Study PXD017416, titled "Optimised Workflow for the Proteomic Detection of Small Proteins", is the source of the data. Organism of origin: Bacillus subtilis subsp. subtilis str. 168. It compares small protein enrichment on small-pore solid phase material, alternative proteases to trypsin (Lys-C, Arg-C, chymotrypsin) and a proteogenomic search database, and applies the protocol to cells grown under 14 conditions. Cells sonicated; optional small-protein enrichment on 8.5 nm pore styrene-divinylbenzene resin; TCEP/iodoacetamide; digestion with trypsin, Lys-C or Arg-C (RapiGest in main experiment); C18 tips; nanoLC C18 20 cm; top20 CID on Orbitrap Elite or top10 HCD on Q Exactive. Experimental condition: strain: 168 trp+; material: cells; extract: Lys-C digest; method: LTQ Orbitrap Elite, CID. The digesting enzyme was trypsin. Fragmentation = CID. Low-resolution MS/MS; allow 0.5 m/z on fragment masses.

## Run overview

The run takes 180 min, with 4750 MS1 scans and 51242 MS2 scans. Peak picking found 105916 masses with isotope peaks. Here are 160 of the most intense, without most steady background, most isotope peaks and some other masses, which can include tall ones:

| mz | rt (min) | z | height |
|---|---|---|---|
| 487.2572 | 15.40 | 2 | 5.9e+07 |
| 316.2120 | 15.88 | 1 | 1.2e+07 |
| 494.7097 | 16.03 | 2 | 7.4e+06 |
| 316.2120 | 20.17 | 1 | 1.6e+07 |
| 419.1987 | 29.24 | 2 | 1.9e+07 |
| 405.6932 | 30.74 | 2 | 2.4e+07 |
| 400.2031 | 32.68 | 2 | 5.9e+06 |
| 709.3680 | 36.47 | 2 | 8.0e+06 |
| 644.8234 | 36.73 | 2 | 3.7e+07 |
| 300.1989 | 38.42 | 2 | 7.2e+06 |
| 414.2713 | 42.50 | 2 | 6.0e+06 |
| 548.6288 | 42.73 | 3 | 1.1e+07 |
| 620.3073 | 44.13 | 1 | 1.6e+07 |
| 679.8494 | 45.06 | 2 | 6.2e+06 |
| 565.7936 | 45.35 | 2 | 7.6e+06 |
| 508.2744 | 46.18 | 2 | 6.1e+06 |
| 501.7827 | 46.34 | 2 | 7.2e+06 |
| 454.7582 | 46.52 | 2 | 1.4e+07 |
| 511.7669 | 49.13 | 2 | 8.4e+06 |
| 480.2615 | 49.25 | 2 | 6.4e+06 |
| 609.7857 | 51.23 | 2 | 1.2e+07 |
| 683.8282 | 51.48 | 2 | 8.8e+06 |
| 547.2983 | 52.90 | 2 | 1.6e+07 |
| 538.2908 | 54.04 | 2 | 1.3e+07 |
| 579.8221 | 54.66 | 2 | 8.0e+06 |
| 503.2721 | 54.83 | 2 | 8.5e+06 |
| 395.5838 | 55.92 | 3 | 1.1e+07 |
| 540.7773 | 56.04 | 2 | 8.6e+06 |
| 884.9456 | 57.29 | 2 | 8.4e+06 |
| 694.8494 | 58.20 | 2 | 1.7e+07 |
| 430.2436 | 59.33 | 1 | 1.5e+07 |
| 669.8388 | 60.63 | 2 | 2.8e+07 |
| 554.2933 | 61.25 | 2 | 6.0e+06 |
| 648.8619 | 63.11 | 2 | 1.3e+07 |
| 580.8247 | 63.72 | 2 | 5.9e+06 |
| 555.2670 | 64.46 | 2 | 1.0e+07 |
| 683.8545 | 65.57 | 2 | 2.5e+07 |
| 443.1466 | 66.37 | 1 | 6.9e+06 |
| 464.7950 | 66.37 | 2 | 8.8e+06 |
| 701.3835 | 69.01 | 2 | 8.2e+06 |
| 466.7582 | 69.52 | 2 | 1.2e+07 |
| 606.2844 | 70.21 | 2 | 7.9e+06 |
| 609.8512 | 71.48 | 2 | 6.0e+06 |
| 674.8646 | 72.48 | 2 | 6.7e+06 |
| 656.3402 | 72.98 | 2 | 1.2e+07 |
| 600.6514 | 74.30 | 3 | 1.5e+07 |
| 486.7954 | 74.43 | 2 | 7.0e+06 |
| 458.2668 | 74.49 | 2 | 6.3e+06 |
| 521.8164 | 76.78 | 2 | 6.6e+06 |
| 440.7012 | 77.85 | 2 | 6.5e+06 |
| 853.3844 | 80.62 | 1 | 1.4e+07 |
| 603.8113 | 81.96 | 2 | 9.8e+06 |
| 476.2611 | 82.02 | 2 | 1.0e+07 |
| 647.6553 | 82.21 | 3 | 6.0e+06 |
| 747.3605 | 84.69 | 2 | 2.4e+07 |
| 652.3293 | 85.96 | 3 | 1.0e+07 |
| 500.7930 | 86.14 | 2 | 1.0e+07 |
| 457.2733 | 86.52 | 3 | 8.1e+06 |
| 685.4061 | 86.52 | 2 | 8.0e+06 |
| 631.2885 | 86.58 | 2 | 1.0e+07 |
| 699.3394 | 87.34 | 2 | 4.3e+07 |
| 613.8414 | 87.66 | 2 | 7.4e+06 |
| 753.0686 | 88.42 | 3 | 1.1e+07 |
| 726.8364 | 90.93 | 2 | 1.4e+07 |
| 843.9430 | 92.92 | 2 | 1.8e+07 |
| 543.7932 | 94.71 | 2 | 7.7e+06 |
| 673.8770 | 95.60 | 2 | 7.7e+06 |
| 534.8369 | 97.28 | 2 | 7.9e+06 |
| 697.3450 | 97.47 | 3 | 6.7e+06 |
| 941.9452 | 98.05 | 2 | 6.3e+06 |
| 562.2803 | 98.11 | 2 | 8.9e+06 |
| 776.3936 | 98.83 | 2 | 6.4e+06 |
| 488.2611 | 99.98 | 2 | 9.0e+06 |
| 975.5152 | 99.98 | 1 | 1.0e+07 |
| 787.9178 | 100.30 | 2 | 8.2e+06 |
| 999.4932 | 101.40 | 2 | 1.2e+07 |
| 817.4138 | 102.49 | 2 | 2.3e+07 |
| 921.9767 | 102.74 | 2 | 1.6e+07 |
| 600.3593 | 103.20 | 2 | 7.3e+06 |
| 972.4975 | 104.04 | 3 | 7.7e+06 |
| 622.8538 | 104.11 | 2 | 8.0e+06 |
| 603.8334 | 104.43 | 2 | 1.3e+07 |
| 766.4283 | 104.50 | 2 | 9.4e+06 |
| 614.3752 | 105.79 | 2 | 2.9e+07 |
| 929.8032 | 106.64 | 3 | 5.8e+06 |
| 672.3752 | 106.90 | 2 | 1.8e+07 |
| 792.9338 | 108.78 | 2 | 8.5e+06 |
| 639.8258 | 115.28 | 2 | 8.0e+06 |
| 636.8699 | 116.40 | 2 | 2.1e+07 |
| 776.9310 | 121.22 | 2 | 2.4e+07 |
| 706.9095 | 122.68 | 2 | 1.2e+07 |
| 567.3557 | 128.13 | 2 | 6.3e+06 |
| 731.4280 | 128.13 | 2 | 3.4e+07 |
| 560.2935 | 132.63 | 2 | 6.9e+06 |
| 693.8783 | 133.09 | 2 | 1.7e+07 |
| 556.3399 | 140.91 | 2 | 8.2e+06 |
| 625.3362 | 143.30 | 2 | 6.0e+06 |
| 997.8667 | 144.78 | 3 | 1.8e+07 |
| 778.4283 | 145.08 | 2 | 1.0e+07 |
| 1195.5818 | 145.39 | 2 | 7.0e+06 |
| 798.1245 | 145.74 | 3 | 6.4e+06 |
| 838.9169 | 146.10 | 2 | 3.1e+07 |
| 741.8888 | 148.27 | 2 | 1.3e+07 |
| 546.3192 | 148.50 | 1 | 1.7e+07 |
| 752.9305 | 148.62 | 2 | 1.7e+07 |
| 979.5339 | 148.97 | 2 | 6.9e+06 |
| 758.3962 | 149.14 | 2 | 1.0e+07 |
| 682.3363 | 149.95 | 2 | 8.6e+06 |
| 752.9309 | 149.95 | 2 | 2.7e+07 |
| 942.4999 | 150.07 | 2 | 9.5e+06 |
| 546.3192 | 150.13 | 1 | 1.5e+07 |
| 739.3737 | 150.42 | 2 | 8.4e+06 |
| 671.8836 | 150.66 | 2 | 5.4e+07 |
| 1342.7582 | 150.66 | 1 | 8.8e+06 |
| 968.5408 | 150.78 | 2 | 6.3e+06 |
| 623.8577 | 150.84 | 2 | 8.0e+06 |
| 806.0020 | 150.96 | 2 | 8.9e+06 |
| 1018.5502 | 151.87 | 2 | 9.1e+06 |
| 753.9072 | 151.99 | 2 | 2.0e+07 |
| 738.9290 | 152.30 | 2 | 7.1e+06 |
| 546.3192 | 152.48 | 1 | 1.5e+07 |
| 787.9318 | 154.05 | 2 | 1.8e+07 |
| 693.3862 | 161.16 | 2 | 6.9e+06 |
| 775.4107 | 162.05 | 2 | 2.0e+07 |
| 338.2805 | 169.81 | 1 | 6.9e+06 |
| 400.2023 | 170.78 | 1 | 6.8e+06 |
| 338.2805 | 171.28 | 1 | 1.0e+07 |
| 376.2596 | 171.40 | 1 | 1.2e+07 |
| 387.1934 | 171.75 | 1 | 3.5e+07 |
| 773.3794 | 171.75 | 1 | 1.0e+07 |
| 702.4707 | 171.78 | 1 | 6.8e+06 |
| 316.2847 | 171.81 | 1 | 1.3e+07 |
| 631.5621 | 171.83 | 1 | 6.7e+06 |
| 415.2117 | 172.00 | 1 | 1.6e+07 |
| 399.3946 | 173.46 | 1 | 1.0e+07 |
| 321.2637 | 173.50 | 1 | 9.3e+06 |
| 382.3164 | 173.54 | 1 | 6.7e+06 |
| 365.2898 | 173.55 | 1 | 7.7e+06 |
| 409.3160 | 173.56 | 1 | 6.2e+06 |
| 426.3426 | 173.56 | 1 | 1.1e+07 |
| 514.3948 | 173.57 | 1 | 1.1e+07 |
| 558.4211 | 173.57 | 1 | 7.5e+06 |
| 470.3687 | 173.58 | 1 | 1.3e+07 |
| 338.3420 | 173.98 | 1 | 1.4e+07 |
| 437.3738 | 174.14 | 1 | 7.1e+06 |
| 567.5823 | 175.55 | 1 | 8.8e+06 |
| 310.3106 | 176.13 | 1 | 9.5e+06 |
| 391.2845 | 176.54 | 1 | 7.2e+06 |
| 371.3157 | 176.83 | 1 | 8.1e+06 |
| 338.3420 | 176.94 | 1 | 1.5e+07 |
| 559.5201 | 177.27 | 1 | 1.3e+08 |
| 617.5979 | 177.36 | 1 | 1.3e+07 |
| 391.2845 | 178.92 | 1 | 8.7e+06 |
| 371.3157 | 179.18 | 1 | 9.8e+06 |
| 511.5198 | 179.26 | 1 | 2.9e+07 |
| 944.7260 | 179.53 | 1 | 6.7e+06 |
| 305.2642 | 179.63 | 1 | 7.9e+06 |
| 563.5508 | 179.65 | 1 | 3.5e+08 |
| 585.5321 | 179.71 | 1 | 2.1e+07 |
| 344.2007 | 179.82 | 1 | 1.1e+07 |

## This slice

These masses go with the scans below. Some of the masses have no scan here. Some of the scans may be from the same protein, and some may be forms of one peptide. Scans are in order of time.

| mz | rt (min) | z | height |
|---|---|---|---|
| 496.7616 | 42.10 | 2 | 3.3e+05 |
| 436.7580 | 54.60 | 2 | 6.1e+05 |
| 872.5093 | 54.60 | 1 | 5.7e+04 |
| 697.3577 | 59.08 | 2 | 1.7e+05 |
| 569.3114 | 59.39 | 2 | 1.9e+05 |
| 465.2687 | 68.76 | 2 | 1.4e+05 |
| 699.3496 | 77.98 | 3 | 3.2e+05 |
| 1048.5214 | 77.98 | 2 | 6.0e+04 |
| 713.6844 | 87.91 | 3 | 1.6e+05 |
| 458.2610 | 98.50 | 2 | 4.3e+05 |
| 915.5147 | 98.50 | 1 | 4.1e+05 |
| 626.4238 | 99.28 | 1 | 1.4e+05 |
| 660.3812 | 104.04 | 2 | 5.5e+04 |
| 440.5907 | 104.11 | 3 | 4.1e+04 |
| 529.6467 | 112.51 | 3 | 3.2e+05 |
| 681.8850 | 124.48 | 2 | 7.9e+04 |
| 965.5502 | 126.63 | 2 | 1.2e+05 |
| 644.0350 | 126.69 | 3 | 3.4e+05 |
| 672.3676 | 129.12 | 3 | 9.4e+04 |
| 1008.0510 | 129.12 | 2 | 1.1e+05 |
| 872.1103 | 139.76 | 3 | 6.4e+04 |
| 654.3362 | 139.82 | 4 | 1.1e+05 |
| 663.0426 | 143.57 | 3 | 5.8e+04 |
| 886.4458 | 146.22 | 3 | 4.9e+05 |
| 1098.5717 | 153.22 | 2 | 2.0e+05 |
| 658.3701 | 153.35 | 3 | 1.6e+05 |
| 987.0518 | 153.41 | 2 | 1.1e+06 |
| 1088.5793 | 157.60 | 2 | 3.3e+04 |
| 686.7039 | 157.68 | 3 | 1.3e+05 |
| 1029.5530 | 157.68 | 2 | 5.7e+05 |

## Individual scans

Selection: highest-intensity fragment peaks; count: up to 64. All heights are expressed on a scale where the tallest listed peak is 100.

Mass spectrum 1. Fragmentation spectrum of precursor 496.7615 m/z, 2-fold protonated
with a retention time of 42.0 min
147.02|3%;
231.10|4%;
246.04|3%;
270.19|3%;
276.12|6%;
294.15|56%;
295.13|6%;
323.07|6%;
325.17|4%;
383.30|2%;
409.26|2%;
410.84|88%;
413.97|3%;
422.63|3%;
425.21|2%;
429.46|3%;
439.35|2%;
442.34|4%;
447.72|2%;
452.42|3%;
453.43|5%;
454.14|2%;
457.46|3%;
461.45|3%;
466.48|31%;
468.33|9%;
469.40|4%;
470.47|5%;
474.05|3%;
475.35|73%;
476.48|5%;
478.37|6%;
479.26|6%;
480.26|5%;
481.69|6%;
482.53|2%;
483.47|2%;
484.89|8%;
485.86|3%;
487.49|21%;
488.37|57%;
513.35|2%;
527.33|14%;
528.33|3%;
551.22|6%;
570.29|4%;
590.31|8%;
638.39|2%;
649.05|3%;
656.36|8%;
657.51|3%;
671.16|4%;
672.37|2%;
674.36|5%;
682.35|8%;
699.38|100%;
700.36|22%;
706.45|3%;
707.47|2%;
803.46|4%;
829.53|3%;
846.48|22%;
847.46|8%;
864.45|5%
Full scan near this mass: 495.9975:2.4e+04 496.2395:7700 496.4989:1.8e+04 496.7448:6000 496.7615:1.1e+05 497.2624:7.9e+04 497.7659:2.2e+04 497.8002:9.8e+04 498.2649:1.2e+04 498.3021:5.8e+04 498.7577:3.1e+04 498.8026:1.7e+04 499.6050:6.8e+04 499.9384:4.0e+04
Putative peptide: [Carbamyl]-EIRAGEFK
Reliability: fairly confident
From: Uncharacterized protein YqzC (yqzC, O32023)
Assigned peaks: y(1) 147.02, y(2) 294.15, y(7)^2 410.84, b(3)-NH3 425.21, b(3) 442.34, prec-H2O^2 487.49, b(4) 513.35, y(5) 551.22, b(5) 570.29, b(6)-NH3 682.35, b(6) 699.38, b(6) isotope 700.36, y(7)-NH3 803.46, b(7) 846.48, b(7) isotope 847.46

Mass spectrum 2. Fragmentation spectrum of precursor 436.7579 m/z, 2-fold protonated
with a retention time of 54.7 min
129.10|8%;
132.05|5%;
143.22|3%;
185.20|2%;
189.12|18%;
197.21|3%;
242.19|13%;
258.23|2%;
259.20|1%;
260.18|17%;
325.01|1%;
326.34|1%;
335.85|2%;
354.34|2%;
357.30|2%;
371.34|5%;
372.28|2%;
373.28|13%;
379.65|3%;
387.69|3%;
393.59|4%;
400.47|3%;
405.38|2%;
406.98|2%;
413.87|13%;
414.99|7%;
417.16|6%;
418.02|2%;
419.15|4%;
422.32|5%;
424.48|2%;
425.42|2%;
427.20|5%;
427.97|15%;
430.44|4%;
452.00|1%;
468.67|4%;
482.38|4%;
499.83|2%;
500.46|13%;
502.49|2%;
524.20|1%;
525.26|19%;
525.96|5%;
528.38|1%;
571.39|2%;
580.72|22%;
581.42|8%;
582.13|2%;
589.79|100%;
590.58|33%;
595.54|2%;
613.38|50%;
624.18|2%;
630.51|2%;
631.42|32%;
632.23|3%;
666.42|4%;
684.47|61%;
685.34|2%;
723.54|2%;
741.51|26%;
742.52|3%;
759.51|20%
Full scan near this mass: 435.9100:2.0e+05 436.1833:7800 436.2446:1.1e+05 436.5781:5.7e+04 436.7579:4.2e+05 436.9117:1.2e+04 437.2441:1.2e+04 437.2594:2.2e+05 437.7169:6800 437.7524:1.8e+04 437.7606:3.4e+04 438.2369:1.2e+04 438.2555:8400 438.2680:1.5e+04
Putative peptide: IKEEIAGL
Reliability: confident
From: Glycerol-3-phosphate cytidylyltransferase (tagD, P27623)
Assigned peaks: y(1) 132.05, y(2) 189.12, b(2) 242.19, y(3) 260.18, y(4) 373.28, prec-H2O^2 427.97, b(4)-H2O 482.38, b(4) 500.46, b(5) 613.38, y(6) 631.42, y(6) isotope 632.23, b(6)-H2O 666.42, b(6) 684.47, b(6) isotope 685.34, b(7)-H2O 723.54, b(7) 741.51, y(7) 759.51

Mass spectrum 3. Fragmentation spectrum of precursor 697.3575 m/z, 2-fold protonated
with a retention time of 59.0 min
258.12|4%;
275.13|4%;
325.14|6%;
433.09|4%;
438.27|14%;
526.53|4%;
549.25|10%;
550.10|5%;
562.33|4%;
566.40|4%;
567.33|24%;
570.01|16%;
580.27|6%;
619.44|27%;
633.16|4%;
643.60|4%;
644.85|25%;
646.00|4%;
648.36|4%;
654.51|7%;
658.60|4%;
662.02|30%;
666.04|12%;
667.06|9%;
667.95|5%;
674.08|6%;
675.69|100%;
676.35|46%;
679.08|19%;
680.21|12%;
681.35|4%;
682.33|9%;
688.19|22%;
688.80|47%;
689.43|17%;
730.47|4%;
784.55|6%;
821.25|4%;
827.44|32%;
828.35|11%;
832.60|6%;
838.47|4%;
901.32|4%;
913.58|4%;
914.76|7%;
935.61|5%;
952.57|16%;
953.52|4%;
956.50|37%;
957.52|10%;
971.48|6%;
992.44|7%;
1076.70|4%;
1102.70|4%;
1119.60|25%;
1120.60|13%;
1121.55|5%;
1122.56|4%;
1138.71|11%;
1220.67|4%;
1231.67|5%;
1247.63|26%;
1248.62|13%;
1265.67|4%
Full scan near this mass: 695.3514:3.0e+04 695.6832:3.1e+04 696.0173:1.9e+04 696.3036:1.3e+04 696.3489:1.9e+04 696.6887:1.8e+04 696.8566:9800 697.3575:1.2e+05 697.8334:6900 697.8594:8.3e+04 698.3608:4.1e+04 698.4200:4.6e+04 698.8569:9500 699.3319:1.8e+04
Putative peptide: [Carbamyl]-LVSVNRDEYQK
Reliability: fairly confident
From: Uncharacterized protein YqzC (yqzC, O32023)
Assigned peaks: y(2)-NH3 258.12, y(2) 275.13, b(3)-H2O 325.14, y(3) 438.27, y(4)-H2O 549.25, y(4) 567.33, y(9)^2 570.01, y(10)^2 619.44, y(5) 682.33, prec-H2O^2 688.80, b(7) 827.44, b(7) isotope 828.35, y(6) 838.47, y(7) 952.57, y(7) isotope 953.52, b(8) 956.50, b(8) isotope 957.52, b(9)-NH3 1102.70, b(9) 1119.60, y(9) 1138.71, y(10)-NH3 1220.67, b(10) 1247.63, b(10) isotope 1248.62

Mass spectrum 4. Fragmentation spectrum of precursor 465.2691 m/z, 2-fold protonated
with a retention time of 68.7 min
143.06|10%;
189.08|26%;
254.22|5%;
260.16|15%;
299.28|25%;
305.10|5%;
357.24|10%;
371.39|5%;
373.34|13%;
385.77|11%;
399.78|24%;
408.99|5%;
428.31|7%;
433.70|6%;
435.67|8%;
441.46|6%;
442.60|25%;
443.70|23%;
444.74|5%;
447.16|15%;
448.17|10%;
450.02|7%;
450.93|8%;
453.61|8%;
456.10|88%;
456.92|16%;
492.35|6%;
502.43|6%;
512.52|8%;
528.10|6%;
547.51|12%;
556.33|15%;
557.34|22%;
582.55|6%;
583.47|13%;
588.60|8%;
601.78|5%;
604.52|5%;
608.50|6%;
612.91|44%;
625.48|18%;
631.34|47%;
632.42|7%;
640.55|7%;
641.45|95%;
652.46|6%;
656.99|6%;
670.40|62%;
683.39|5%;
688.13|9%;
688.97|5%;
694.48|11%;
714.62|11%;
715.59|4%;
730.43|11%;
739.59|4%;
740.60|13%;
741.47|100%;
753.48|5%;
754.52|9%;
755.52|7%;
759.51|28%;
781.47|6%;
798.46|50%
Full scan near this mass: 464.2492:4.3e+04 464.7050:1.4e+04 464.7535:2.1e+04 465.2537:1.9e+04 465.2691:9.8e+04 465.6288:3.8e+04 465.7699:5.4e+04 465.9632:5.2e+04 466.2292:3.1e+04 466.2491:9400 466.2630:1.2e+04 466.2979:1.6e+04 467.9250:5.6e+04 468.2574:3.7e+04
Relative to scan 2, this peptide measures about 57.02 Da heavier. Recurring here: scan 2's y(2), y(3), y(4), y(6) and y(7). Moved by the same mass: that scan's b(2) to 299.28, b(4) to 557.34, b(5) to 670.40, b(6) to 741.47, b(7) to 798.46.
Putative peptide: [Carbamidomethyl]-IKEEIAGL
Reliability: leaning
From: Glycerol-3-phosphate cytidylyltransferase (tagD, P27623), if the peptide is right
Assigned peaks: a(1) 143.06, y(2) 189.08, y(3) 260.16, b(2) 299.28, y(4) 373.34, b(7)^2 399.78, b(3) 428.31, prec-H2O^2 456.10, y(5) 502.43, b(4) 557.34, y(6) 631.34, y(6) isotope 632.42, b(5)-H2O 652.46, b(5) 670.40, b(6) 741.47, y(7) 759.51, b(7)-NH3 781.47, b(7) 798.46

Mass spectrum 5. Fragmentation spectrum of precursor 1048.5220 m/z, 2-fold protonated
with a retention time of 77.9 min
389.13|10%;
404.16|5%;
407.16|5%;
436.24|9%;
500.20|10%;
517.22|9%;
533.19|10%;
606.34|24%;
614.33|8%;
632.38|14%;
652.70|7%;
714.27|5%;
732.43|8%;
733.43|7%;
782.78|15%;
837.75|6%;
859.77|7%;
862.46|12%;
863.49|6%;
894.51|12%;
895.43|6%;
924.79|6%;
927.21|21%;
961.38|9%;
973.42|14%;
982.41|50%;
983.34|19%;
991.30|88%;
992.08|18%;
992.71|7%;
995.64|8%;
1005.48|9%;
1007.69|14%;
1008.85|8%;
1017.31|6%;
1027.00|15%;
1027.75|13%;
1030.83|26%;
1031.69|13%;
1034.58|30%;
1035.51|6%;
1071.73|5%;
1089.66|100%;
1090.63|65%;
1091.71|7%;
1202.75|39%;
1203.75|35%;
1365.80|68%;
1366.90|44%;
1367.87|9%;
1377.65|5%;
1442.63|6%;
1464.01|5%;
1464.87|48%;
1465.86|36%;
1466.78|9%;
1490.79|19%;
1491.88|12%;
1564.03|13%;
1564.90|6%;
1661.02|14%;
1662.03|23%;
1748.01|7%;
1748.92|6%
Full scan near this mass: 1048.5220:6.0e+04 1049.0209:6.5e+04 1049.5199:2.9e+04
Putative peptide: DQC[Carbamidomethyl]EVVYLPRTEGISTTK
Reliability: confident
From: Glycerol-3-phosphate cytidylyltransferase (tagD, P27623)
Assigned peaks: b(3) 404.16, y(4) 436.24, b(4) 533.19, y(6) 606.34, b(5)-H2O 614.33, b(5) 632.38, b(6)-NH3 714.27, y(14)^2 782.78, b(7) 894.51, b(7) isotope 895.43, y(16)^2 927.21, y(17)^2 991.30, y(9) 992.71, b(8) 1007.69, b(8) isotope 1008.85, y(10)-H2O 1071.73, y(10) 1089.66, y(10) isotope 1090.63, y(11) 1202.75, y(11) isotope 1203.75, y(12) 1365.80, y(12) isotope 1366.90, y(13) 1464.87, y(13) isotope 1465.86, b(12) 1490.79, b(12) isotope 1491.88, y(14) 1564.03, y(14) isotope 1564.90, b(14) 1661.02, b(15) 1748.01, b(15) isotope 1748.92

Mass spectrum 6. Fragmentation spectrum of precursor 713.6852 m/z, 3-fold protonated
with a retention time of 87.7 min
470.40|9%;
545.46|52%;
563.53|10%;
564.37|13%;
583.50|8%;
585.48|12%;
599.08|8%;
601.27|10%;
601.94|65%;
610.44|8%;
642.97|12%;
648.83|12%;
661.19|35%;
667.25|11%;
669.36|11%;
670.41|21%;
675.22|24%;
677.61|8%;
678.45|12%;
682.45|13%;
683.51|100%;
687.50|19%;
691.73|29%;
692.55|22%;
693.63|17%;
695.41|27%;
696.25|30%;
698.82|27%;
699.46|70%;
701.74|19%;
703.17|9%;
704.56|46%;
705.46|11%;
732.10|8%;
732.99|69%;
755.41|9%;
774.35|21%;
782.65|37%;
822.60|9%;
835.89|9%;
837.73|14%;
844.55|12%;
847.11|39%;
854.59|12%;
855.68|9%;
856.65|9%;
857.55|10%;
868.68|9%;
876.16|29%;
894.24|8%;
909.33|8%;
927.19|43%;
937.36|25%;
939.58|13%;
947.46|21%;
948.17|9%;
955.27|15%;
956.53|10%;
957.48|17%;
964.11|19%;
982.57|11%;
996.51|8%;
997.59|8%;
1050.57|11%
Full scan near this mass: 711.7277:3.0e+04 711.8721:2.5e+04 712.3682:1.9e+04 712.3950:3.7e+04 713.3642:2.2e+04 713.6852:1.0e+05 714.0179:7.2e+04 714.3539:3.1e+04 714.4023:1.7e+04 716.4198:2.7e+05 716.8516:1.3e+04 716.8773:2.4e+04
Compared with scan 5, the neutral mass is about 43.00 Da heavier. The peaks in common include that scan's y(14)^2 and y(16)^2. Shifted by that mass: scan 5's b(5) to 675.22, b(7) to 937.36, b(8) to 1050.57.
Putative peptide: [Carbamyl]-DQC[Carbamidomethyl]EVVYLPRTEGISTTK
Reliability: leaning
From: Glycerol-3-phosphate cytidylyltransferase (tagD, P27623), if the peptide is right
Assigned peaks: y(10)^2 545.46, y(11)^2 601.94, y(17)^3 661.19, b(5) 675.22, y(12)^2 683.51, b(11)^2 703.17, y(13)^2 732.99, b(6) 774.35, y(14)^2 782.65, y(15)^2 847.11, y(16)^2 927.19, b(7) 937.36, b(8) 1050.57

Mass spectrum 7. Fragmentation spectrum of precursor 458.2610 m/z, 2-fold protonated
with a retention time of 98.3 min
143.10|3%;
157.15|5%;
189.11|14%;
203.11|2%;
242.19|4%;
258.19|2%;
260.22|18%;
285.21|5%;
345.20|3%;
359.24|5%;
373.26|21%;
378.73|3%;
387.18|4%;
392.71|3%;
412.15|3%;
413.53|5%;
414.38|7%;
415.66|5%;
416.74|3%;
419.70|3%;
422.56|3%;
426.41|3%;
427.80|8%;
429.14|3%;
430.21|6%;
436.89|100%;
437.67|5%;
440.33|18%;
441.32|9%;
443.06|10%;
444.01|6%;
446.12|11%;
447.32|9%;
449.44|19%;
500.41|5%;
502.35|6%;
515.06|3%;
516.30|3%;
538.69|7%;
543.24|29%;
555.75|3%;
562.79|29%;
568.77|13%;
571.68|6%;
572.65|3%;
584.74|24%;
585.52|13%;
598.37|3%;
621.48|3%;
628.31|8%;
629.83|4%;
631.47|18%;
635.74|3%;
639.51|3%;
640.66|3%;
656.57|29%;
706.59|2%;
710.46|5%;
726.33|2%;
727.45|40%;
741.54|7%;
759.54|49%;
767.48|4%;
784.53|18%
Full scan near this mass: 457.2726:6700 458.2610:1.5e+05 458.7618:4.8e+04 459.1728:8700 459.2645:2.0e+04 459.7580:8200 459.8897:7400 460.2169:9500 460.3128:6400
Compared with scan 2, this peptide measures about 43.01 Da heavier. Recurring here: scan 2's y(2), y(3), y(4), y(6) and y(7). Shifted by that mass: that scan's b(2) to 285.21, b(4) to 543.24, b(5) to 656.57, b(6) to 727.45, b(7) to 784.53.
Putative peptide: [Carbamyl]-IKEEIAGL
Reliability: fairly confident
From: Glycerol-3-phosphate cytidylyltransferase (tagD, P27623)
Assigned peaks: b(1) 157.15, y(2) 189.11, y(3)-H2O 242.19, y(3) 260.22, b(2) 285.21, y(4) 373.26, b(3) 414.38, prec-H2O^2 449.44, y(5) 502.35, b(4) 543.24, y(6) 631.47, b(5) 656.57, b(6)-NH3 710.46, b(6) 727.45, y(7)-H2O 741.54, y(7) 759.54, b(7)-NH3 767.48, b(7) 784.53

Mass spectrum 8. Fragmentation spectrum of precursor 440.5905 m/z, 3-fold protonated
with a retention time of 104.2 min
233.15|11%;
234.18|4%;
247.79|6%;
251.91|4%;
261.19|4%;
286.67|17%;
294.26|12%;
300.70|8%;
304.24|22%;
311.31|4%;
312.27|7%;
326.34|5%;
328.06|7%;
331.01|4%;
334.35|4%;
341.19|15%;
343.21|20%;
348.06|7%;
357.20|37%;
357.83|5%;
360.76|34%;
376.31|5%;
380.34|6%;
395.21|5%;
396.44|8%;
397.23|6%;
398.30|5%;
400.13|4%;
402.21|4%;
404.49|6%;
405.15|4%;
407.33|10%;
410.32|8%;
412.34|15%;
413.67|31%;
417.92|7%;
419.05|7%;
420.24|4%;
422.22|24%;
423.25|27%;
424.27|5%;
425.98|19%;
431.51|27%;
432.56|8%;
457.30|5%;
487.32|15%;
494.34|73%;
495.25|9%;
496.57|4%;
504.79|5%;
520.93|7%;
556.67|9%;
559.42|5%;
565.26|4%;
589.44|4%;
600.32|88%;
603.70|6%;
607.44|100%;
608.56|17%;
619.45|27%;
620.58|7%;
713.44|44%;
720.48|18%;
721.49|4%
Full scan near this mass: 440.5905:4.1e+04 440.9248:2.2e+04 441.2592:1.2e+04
Putative peptide: NKEDILISLFK
Reliability: confident
From: Fatty acid metabolism regulator protein (fadR, P94548)
Assigned peaks: y(2) 294.26, b(5)^2 300.70, y(5)^2 304.24, b(6)^2 357.20, y(6)^2 360.76, y(3) 407.33, b(7)^2 413.67, b(8)^2 457.30, b(4) 487.32, y(4) 494.34, y(4) isotope 495.25, b(5) 600.32, y(5) 607.44, y(5) isotope 608.56, b(6) 713.44, y(6) 720.48, y(6) isotope 721.49

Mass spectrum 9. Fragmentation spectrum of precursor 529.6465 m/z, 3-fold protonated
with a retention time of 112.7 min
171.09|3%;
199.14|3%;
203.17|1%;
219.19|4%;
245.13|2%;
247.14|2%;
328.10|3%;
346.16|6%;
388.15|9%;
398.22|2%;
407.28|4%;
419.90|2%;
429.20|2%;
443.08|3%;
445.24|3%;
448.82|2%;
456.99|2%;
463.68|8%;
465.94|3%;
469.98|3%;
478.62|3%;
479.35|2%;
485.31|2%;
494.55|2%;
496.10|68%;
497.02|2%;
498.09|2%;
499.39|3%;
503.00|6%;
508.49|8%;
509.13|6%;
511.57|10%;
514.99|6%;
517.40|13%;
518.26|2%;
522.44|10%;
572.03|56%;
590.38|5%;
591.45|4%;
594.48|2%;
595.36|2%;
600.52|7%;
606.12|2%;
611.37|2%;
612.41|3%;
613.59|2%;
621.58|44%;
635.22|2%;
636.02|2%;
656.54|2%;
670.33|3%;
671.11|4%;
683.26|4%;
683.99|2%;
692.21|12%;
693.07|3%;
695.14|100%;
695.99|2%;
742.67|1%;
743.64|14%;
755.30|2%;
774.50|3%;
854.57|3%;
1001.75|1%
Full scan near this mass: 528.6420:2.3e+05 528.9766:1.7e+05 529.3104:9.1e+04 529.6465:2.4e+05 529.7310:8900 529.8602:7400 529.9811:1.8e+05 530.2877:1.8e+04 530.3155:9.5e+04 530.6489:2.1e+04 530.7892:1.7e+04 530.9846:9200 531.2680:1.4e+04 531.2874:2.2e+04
Putative peptide: TPFVVIRALSDIAGK
Reliability: confident
From: 5'-methylthioadenosine/S-adenosylhomocysteine nucleosidase (mtnN, O32028)
Assigned peaks: a(2) 171.09, b(2) 199.14, b(3)-H2O 328.10, b(3) 346.16, y(4) 388.15, b(7)^2 407.28, b(4) 445.24, y(13)^3 463.68, y(9)^2 465.94, y(5)-H2O 485.31, y(14)^3 496.10, b(9)^2 499.39, y(10)^2 522.44, y(11)^2 572.03, y(6) 590.38, b(11)^2 600.52, y(12)^2 621.58, b(13)^2 692.21, y(13)^2 695.14, y(14)^2 743.64, y(8) 774.50

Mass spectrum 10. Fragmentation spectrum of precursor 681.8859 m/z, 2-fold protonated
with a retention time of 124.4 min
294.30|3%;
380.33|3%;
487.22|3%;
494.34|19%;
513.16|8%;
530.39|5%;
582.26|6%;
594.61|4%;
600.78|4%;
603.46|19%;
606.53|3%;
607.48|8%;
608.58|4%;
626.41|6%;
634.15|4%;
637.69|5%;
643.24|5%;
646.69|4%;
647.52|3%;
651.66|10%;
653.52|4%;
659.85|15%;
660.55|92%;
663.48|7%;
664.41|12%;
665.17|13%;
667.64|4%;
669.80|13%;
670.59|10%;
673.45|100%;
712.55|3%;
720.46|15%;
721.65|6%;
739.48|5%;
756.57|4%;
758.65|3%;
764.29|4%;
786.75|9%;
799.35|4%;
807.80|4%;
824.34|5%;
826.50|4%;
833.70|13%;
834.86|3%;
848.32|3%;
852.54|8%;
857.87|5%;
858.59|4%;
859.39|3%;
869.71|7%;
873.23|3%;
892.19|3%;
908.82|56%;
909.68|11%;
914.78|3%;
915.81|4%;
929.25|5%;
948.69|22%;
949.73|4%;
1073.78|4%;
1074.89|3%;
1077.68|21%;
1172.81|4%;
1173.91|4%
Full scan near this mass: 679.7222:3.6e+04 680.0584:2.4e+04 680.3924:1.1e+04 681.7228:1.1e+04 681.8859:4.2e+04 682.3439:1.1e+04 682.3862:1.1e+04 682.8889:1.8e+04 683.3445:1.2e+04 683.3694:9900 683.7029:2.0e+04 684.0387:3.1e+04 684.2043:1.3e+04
Against scan 8, this peptide measures about 43.01 Da heavier. The peaks in common include scan 8's y(2), y(4), y(5) and y(6). Moved by the same mass: scan 8's b(4) to 530.39, b(6) to 756.57.
Putative peptide: [Carbamyl]-NKEDILISLFK
Reliability: fairly confident
From: Fatty acid metabolism regulator protein (fadR, P94548)
Assigned peaks: y(2) 294.30, y(4) 494.34, b(4)-NH3 513.16, b(4) 530.39, y(10)^2 603.46, y(5) 607.48, b(5)-NH3 626.41, y(6) 720.46, y(6) isotope 721.65, b(6)-NH3 739.48, b(6) 756.57, y(7) 833.70, y(7) isotope 834.86, b(7)-NH3 852.54, y(8) 948.69, y(8) isotope 949.73, y(9) 1077.68

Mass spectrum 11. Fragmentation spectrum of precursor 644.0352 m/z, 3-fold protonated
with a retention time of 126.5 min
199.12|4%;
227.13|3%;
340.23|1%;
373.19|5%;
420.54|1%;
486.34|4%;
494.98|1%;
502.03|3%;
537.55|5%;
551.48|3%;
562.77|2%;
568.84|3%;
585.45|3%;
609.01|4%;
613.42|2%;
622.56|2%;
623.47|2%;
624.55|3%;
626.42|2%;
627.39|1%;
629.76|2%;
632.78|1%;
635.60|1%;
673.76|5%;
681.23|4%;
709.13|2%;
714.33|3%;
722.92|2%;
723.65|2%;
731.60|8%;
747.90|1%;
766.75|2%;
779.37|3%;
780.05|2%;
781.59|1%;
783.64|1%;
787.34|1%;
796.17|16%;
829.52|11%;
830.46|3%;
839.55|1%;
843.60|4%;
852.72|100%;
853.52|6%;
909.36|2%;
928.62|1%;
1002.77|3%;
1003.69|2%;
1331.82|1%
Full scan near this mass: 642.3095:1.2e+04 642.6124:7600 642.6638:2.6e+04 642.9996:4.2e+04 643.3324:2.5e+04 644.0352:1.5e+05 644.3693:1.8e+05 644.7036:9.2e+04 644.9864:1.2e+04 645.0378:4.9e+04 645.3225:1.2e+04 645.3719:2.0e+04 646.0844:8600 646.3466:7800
Putative peptide: LILETIRYVDEVIPEK
Reliability: confident
From: Glycerol-3-phosphate cytidylyltransferase (tagD, P27623)
Assigned peaks: a(2) 199.12, b(2) 227.13, y(3) 373.19, y(4) 486.34, b(8)^2 502.03, y(9)-H2O^2 537.55, b(9)^2 551.48, y(14)^3 568.84, y(5) 585.45, b(10)^2 609.01, y(10)^2 624.55, b(11)^2 673.76, y(11)^2 681.23, y(12)^2 731.60, b(13)^2 779.37, y(13)^2 796.17, y(7) 829.52, y(7) isotope 830.46, y(14)-H2O^2 843.60, y(14)^2 852.72, y(15)^2 909.36, y(8) 928.62, b(8) 1002.77, b(8) isotope 1003.69

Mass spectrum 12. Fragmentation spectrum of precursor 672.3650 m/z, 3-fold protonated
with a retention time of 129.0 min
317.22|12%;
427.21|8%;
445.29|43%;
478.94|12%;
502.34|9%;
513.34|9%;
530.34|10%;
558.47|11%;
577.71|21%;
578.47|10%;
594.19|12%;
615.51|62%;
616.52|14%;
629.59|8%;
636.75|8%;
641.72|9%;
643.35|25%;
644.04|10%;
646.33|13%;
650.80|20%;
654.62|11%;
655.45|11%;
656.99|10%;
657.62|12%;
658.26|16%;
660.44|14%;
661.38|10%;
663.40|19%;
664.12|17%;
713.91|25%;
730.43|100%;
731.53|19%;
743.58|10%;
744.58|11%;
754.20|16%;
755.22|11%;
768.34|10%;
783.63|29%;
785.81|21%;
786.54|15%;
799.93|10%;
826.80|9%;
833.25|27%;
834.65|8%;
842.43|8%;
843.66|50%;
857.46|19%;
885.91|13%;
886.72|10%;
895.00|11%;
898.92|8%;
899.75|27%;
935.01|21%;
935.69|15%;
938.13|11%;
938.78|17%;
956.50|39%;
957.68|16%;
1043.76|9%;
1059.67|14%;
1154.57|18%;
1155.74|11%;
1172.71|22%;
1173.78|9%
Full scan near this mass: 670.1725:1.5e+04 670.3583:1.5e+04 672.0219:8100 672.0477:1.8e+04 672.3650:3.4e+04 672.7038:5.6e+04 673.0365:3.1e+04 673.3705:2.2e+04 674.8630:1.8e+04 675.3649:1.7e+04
Putative peptide: LISITEEAVSELDGIQVAK
Reliability: fairly confident
From: 5'-methylthioadenosine/S-adenosylhomocysteine nucleosidase (mtnN, O32028)
Assigned peaks: y(3) 317.22, b(4) or y(4)-H2O 427.21, y(4) 445.29, b(9)^2 478.94, y(10)^2 530.34, y(5) 558.47, y(6) or y(12)^2 615.51, b(12)^2 643.35, b(6) 657.62, y(7) 730.43, y(7) isotope 731.53, y(14)^2 744.58, y(16)-H2O^2 842.43, y(8) 843.66, b(8) 857.46, y(17)^2 895.00, b(17)^2 899.75, b(18)^2 935.01, b(9) 956.50, b(9) isotope 957.68, b(10) 1043.76, y(10) 1059.67, b(11) 1172.71, b(11) isotope 1173.78

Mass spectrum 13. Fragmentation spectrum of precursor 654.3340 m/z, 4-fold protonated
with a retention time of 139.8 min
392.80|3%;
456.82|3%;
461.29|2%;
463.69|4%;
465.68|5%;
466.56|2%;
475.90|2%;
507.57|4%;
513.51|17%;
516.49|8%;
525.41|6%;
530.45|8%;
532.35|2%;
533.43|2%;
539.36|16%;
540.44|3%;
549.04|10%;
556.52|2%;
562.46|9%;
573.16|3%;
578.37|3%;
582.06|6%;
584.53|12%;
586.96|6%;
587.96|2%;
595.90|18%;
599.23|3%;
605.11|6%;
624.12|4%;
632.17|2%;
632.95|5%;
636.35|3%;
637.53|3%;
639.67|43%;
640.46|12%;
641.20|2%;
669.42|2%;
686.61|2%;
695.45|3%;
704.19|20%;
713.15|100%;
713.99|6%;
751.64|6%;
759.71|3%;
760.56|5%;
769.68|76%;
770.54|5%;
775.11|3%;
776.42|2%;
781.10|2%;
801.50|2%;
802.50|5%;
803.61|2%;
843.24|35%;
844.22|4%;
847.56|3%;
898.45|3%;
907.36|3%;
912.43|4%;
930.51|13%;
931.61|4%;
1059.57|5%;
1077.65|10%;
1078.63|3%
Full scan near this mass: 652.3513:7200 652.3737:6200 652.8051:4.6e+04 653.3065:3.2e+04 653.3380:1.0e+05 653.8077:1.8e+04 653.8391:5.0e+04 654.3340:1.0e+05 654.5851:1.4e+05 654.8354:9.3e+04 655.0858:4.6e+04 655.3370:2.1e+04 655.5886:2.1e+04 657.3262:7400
Putative peptide: ESHVSFDQFLEQAAVHSTELVLK
Reliability: fairly confident
From: 5'-methylthioadenosine/S-adenosylhomocysteine nucleosidase (mtnN, O32028)
Assigned peaks: y(9)^2 or y(14)^3 513.51, b(9)-H2O^2 530.45, b(9)^2 539.36, y(10)^2 549.04, y(15)^3 562.46, y(11)^2 or y(5)-NH3 584.53, b(10)^2 595.90, y(12)-H2O^2 639.67, b(6)-H2O 669.42, y(13)-H2O^2 704.19, y(13)^2 713.15, y(14)^2 769.68, b(7) 802.50, b(7) isotope 803.61, y(15)^2 843.24, b(8) 930.51, b(8) isotope 931.61, b(9) 1077.65, b(9) isotope 1078.63

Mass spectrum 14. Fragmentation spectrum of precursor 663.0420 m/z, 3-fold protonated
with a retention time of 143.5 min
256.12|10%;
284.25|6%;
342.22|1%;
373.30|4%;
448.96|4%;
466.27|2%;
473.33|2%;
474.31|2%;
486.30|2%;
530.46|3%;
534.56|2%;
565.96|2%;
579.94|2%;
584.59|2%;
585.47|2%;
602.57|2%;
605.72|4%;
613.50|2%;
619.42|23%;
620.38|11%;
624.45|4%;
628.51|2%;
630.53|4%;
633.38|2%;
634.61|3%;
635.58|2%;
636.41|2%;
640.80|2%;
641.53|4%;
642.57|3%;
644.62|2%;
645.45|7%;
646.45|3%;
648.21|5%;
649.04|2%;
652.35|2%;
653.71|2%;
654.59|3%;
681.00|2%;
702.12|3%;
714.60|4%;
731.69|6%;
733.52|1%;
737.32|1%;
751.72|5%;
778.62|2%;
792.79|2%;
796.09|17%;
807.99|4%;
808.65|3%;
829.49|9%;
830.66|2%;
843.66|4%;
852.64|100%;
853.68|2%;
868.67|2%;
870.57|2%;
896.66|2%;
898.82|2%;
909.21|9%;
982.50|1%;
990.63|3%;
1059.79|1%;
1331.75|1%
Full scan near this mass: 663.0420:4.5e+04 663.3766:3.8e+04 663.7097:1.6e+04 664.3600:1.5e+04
Relative to scan 11, this peptide measures about 57.02 Da heavier. Recurring here: that scan's y(5), y(7), y(10)^2, y(11)^2, y(12)^2, y(13)^2, y(14)^2 and y(15)^2. Shifted by that mass, divided by the ion's charge: that scan's b(2) to 284.25, b(8)^2 to 530.46, b(9)^2 to 579.94, b(11)^2 to 702.12, b(13)^2 to 807.99.
Putative peptide: [Carbamidomethyl]-LILETIRYVDEVIPEK
Reliability: leaning
From: Glycerol-3-phosphate cytidylyltransferase (tagD, P27623), if the peptide is right
Assigned peaks: a(2) 256.12, b(2) 284.25, y(3) 373.30, y(4) 486.30, b(8)^2 530.46, b(9)^2 579.94, y(5) 585.47, y(10)^2 624.45, y(11)^2 681.00, b(11)^2 702.12, y(6) 714.60, y(12)^2 731.69, b(12)^2 751.72, y(13)^2 796.09, b(13)^2 807.99, y(7) 829.49, y(7) isotope 830.66, y(14)-H2O^2 843.66, y(14)^2 852.64, b(7) 896.66, y(15)^2 909.21

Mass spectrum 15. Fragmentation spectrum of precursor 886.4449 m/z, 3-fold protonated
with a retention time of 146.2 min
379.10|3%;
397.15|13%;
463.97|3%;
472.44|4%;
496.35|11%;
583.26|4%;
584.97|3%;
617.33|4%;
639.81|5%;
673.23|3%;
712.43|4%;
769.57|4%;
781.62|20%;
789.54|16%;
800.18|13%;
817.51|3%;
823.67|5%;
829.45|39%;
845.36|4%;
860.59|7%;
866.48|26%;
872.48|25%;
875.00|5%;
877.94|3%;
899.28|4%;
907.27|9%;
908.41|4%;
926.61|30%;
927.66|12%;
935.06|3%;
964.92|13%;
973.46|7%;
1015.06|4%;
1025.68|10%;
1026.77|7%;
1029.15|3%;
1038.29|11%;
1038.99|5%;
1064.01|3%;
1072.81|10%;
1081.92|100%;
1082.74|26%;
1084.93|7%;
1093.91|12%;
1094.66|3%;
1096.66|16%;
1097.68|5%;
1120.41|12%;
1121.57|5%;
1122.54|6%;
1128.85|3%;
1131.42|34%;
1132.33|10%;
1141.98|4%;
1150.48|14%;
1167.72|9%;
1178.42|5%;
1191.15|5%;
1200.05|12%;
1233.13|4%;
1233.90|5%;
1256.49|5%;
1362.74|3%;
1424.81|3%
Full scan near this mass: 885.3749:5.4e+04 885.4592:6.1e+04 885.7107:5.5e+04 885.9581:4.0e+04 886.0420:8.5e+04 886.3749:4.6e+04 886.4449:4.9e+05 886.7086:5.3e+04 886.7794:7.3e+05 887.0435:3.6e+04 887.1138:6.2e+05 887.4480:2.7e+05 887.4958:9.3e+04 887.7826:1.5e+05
Compared with scan 13, this peptide measures about 43.01 Da heavier. The peaks in common include scan 13's y(14)^2. Moved by the same mass, divided by the ion's charge: that scan's b(7) to 845.36, b(8) to 973.46, b(9) to 1120.41, b(10)^2 to 617.33.
Putative peptide: [Carbamyl]-ESHVSFDQFLEQAAVHSTELVLK
Reliability: fairly confident
From: 5'-methylthioadenosine/S-adenosylhomocysteine nucleosidase (mtnN, O32028)
Assigned peaks: b(3)-H2O 379.10, b(3) 397.15, y(8)^2 463.97, y(4) 472.44, b(4) 496.35, b(5) 583.26, b(10)^2 617.33, y(14)^2 769.57, b(13)^2 781.62, y(7) 789.54, y(21)^3 or b(21)^3 800.18, y(22)^3 829.45, b(7) 845.36, b(15)^2 866.48, y(16)^2 907.27, y(8) 926.61, y(8) isotope 927.66, b(16)^2 935.06, y(17)^2 964.92, b(8) 973.46, y(9) 1025.68, y(9) isotope 1026.77, y(18)^2 1038.29, y(19)-H2O^2 1072.81, y(19)^2 1081.92, b(19)^2 1093.91, y(10) 1096.66, y(10) isotope 1097.68, b(9) 1120.41, b(9) isotope 1121.57, y(20)^2 1131.42, b(20)^2 1150.48, y(11) 1167.72, y(21)^2 or b(21)^2 1200.05, b(11) 1362.74, y(13) 1424.81

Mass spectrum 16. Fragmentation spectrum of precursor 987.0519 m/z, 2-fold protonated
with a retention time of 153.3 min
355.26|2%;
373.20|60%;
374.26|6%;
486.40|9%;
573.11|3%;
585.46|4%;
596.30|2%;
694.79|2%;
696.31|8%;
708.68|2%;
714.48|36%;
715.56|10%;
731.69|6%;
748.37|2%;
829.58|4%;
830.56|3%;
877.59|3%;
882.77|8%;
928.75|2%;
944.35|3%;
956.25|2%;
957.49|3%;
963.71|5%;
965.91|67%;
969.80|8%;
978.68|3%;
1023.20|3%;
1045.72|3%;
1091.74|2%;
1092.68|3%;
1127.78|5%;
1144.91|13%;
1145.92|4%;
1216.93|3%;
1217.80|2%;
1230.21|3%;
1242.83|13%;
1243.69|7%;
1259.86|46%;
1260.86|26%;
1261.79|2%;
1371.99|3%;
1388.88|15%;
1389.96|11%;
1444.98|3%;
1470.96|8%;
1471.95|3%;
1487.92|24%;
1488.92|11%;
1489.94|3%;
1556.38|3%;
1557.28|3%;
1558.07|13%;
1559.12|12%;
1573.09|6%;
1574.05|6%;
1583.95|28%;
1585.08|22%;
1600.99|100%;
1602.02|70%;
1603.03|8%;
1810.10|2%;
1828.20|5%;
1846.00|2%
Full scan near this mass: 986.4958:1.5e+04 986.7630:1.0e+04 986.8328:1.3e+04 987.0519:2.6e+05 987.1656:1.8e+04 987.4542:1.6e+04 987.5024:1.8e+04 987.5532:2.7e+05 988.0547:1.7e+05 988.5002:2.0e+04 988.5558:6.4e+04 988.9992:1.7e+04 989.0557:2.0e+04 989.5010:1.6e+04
Compared with scan 11, the neutral mass is about 43.01 Da heavier. Shared peaks include scan 11's y(3), y(4), y(7) and y(12)^2. Shifted by that mass: scan 11's b(8) to 1045.72.
Putative peptide: [Carbamyl]-LILETIRYVDEVIPEK
Reliability: leaning
From: Glycerol-3-phosphate cytidylyltransferase (tagD, P27623), if the peptide is right
Assigned peaks: y(3) 373.20, y(3) isotope 374.26, y(4) 486.40, y(6) 714.48, y(6) isotope 715.56, y(12)^2 731.69, y(7) 829.58, b(7) 882.77, b(8) 1045.72, y(9) 1091.74, b(9)-NH3 1127.78, b(9) 1144.91, b(9) isotope 1145.92, b(10)-NH3 1242.83, b(10)-NH3 isotope 1243.69, b(10) 1259.86, b(10) isotope 1260.86, b(11) 1388.88, b(11) isotope 1389.96, b(12)-NH3 1470.96, b(12)-NH3 isotope 1471.95, b(12) 1487.92, b(12) isotope 1488.92, b(13)-NH3 1583.95, b(13)-NH3 isotope 1585.08, b(13) 1600.99, b(13) isotope 1602.02, b(15)-NH3 1810.10

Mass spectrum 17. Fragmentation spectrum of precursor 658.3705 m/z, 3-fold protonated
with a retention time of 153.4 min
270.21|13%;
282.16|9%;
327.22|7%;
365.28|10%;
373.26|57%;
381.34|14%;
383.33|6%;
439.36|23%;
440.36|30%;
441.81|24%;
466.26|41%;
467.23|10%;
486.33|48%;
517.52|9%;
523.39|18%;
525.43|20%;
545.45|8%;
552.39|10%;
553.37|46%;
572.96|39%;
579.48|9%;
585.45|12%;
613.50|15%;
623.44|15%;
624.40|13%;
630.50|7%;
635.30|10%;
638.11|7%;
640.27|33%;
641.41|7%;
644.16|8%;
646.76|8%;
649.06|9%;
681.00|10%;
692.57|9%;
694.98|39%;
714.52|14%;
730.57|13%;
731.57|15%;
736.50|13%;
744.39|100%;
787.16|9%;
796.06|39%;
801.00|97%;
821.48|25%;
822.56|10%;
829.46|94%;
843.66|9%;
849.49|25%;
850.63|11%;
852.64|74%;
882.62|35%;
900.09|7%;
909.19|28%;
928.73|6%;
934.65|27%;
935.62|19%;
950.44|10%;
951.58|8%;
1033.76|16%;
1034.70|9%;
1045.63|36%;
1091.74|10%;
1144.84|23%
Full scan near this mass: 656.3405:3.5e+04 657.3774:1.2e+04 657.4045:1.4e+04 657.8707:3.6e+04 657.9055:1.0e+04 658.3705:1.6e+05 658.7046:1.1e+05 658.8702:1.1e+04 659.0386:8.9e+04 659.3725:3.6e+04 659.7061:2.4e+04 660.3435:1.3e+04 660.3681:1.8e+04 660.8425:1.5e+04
Against scan 11, this peptide measures about 43.01 Da heavier. Shared peaks include that scan's y(5), y(7), y(8), y(11)^2, y(12)^2, y(13)^2, y(14)^2 and y(15)^2. Shifted by that mass, divided by the ion's charge: scan 11's b(2) to 270.21, b(8) to 1045.63, b(8)^2 to 523.39, b(9)^2 to 572.96, b(10)^2 to 630.50.
Putative peptide: [Carbamyl]-LILETIRYVDEVIPEK
Reliability: leaning
From: Glycerol-3-phosphate cytidylyltransferase (tagD, P27623), if the peptide is right
Assigned peaks: b(2) 270.21, b(3)-H2O 365.28, y(3) 373.26, b(3) 383.33, b(7)^2 441.81, y(4) 486.33, b(8)^2 523.39, b(9)^2 572.96, y(5) 585.45, b(5) 613.50, b(10)^2 630.50, y(11)^2 681.00, b(11)^2 694.98, y(6) 714.52, y(12)^2 731.57, b(12)^2 744.39, y(13)^2 796.06, b(13)^2 801.00, y(7) 829.46, y(14)-H2O^2 843.66, b(14)^2 849.49, y(14)^2 852.64, b(7) 882.62, y(15)-H2O^2 900.09, y(15)^2 909.19, y(8) 928.73, b(8) 1045.63, y(9) 1091.74, b(9) 1144.84

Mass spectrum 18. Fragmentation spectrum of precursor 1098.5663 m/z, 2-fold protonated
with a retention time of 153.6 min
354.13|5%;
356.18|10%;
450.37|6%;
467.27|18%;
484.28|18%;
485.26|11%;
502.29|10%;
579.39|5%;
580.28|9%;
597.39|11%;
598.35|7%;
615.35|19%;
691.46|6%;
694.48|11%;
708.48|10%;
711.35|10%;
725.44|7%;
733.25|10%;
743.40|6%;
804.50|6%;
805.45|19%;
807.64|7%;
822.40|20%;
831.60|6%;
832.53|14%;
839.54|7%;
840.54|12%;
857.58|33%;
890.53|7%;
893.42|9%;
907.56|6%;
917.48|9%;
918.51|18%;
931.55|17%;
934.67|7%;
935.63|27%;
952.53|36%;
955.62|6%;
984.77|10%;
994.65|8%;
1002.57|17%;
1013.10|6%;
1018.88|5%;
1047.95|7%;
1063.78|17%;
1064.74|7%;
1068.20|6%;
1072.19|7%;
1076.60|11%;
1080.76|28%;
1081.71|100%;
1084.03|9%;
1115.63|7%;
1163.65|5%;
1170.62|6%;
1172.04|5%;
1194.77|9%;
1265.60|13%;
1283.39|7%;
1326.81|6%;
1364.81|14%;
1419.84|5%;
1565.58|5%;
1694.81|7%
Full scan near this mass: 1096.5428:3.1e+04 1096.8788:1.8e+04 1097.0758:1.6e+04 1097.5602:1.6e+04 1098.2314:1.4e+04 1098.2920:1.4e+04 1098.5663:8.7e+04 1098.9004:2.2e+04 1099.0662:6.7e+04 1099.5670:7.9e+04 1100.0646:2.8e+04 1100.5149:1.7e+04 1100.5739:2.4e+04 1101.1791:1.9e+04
Putative peptide: [Carbamyl]-QLGDYLVVAISTDEFNLQK
Reliability: fairly confident
From: Glycerol-3-phosphate cytidylyltransferase (tagD, P27623)
Assigned peaks: y(4)-H2O 484.28, y(4) 502.29, b(6) 733.25, a(7) 804.50, b(7) 832.53, y(7) 893.42, b(8) 931.55, y(8) 994.65, b(9) 1002.57, y(18)^2 1013.10, y(9) 1081.71, b(10) 1115.63, y(10) 1194.77, y(11) 1265.60, y(12) 1364.81, b(15) 1694.81

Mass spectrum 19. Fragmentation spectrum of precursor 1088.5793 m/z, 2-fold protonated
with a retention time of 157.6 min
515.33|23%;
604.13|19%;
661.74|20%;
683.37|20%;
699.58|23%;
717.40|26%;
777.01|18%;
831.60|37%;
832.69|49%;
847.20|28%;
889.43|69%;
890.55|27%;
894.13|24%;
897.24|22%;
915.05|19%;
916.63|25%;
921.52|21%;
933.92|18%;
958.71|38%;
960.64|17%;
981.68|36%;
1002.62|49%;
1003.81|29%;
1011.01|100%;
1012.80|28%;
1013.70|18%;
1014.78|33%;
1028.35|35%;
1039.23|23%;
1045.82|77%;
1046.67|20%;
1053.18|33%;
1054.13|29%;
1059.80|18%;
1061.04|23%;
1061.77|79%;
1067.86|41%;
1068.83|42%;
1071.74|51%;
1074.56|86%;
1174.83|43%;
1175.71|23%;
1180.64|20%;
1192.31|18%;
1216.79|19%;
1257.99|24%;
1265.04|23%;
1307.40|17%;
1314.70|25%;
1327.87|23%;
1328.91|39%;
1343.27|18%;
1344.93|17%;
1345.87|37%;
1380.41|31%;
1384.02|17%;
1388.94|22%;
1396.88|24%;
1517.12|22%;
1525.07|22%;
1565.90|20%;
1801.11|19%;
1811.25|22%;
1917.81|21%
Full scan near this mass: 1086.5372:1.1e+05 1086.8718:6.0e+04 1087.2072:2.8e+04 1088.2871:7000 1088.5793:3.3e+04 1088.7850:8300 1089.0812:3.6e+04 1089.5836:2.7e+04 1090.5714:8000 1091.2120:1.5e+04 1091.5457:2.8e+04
Putative peptide: unidentified

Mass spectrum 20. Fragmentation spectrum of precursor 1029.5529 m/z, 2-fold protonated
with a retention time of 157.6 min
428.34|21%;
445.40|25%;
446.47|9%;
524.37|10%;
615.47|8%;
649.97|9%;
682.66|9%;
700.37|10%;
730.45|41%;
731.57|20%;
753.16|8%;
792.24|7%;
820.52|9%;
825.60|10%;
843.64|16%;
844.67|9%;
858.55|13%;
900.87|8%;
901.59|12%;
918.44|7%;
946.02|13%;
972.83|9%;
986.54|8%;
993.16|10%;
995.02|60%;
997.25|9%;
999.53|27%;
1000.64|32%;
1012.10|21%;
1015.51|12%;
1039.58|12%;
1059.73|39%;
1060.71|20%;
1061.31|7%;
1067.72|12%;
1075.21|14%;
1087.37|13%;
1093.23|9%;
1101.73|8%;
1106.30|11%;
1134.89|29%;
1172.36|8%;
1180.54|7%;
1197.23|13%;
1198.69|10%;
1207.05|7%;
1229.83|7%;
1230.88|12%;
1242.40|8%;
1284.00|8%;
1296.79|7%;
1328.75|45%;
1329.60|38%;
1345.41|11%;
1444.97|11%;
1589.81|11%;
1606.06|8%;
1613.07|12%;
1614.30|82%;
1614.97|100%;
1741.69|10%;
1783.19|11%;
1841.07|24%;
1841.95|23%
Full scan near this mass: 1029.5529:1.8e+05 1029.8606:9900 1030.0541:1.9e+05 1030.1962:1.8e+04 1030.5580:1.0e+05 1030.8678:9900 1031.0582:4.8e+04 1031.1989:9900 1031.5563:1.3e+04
Against scan 12, this peptide measures about 43.02 Da heavier. Recurring here: that scan's y(4), y(7), y(8) and y(10). Shifted by that mass: scan 12's b(6) to 700.37, b(9) to 999.53.
Putative peptide: [Carbamyl]-LISITEEAVSELDGIQVAK
Reliability: fairly confident
From: 5'-methylthioadenosine/S-adenosylhomocysteine nucleosidase (mtnN, O32028)
Assigned peaks: y(4)-NH3 428.34, y(4) 445.40, y(4) isotope 446.47, y(6) 615.47, b(6)-H2O 682.66, b(6) 700.37, y(7) 730.45, y(7) isotope 731.57, y(8)-H2O 825.60, y(8) 843.64, y(8) isotope 844.67, y(9) 972.83, b(9) 999.53, y(10) 1059.73, y(10) isotope 1060.71, y(12) 1229.83, b(12) 1328.75, b(12) isotope 1329.60, b(17) 1841.07, b(17) isotope 1841.95

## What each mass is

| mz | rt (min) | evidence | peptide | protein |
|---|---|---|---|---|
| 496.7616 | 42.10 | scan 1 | [Carbamyl]-EIRAGEFK | yqzC |
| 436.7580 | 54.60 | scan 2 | IKEEIAGL | tagD |
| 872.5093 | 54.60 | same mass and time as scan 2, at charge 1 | IKEEIAGL | tagD |
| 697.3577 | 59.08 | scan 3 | [Carbamyl]-LVSVNRDEYQK | yqzC |
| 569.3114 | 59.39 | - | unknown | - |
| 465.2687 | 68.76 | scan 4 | [Carbamidomethyl]-IKEEIAGL (uncertain) | tagD, if the peptide is right |
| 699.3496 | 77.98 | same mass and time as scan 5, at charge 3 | DQC[Carbamidomethyl]EVVYLPRTEGISTTK | tagD |
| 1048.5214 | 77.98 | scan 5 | DQC[Carbamidomethyl]EVVYLPRTEGISTTK | tagD |
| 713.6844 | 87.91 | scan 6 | [Carbamyl]-DQC[Carbamidomethyl]EVVYLPRTEGISTTK (uncertain) | tagD, if the peptide is right |
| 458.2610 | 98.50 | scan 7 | [Carbamyl]-IKEEIAGL | tagD |
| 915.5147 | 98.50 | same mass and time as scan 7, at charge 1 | [Carbamyl]-IKEEIAGL | tagD |
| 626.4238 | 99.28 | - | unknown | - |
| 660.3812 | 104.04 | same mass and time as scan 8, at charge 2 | NKEDILISLFK | fadR |
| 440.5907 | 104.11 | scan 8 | NKEDILISLFK | fadR |
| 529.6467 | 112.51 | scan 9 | TPFVVIRALSDIAGK | mtnN |
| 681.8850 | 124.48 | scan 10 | [Carbamyl]-NKEDILISLFK | fadR |
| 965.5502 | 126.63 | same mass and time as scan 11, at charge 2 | LILETIRYVDEVIPEK | tagD |
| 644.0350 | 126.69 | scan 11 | LILETIRYVDEVIPEK | tagD |
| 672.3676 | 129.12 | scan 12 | LISITEEAVSELDGIQVAK | mtnN |
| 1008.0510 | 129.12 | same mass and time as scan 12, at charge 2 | LISITEEAVSELDGIQVAK | mtnN |
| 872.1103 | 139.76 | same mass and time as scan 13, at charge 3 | ESHVSFDQFLEQAAVHSTELVLK | mtnN |
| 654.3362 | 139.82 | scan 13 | ESHVSFDQFLEQAAVHSTELVLK | mtnN |
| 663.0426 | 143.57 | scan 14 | [Carbamidomethyl]-LILETIRYVDEVIPEK (uncertain) | tagD, if the peptide is right |
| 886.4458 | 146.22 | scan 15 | [Carbamyl]-ESHVSFDQFLEQAAVHSTELVLK | mtnN |
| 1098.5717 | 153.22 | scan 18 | [Carbamyl]-QLGDYLVVAISTDEFNLQK | tagD |
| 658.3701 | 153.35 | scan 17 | [Carbamyl]-LILETIRYVDEVIPEK (uncertain) | tagD, if the peptide is right |
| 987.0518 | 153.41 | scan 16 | [Carbamyl]-LILETIRYVDEVIPEK (uncertain) | tagD, if the peptide is right |
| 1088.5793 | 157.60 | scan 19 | unknown | - |
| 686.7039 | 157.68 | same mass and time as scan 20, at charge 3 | [Carbamyl]-LISITEEAVSELDGIQVAK | mtnN |
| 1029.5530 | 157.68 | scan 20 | [Carbamyl]-LISITEEAVSELDGIQVAK | mtnN |

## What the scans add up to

- Scans 1 and 3: 2 peptides of Uncharacterized protein YqzC (yqzC, O32023). These scans cover residues 55-65 and 131-138 of its 154 residues.
- Scans 2, 5, 7, 11 and 18: 4 peptides of Glycerol-3-phosphate cytidylyltransferase (tagD, P27623). These scans cover residues 26-44, 57-72 and 104-129 of its 129 residues. Scans 4, 6, 14, 16 and 17 may belong here too.
- Scans 9, 12, 13, 15 and 20: 3 peptides of 5'-methylthioadenosine/S-adenosylhomocysteine nucleosidase (mtnN, O32028). These scans cover residues 125-143 and 188-225 of its 231 residues.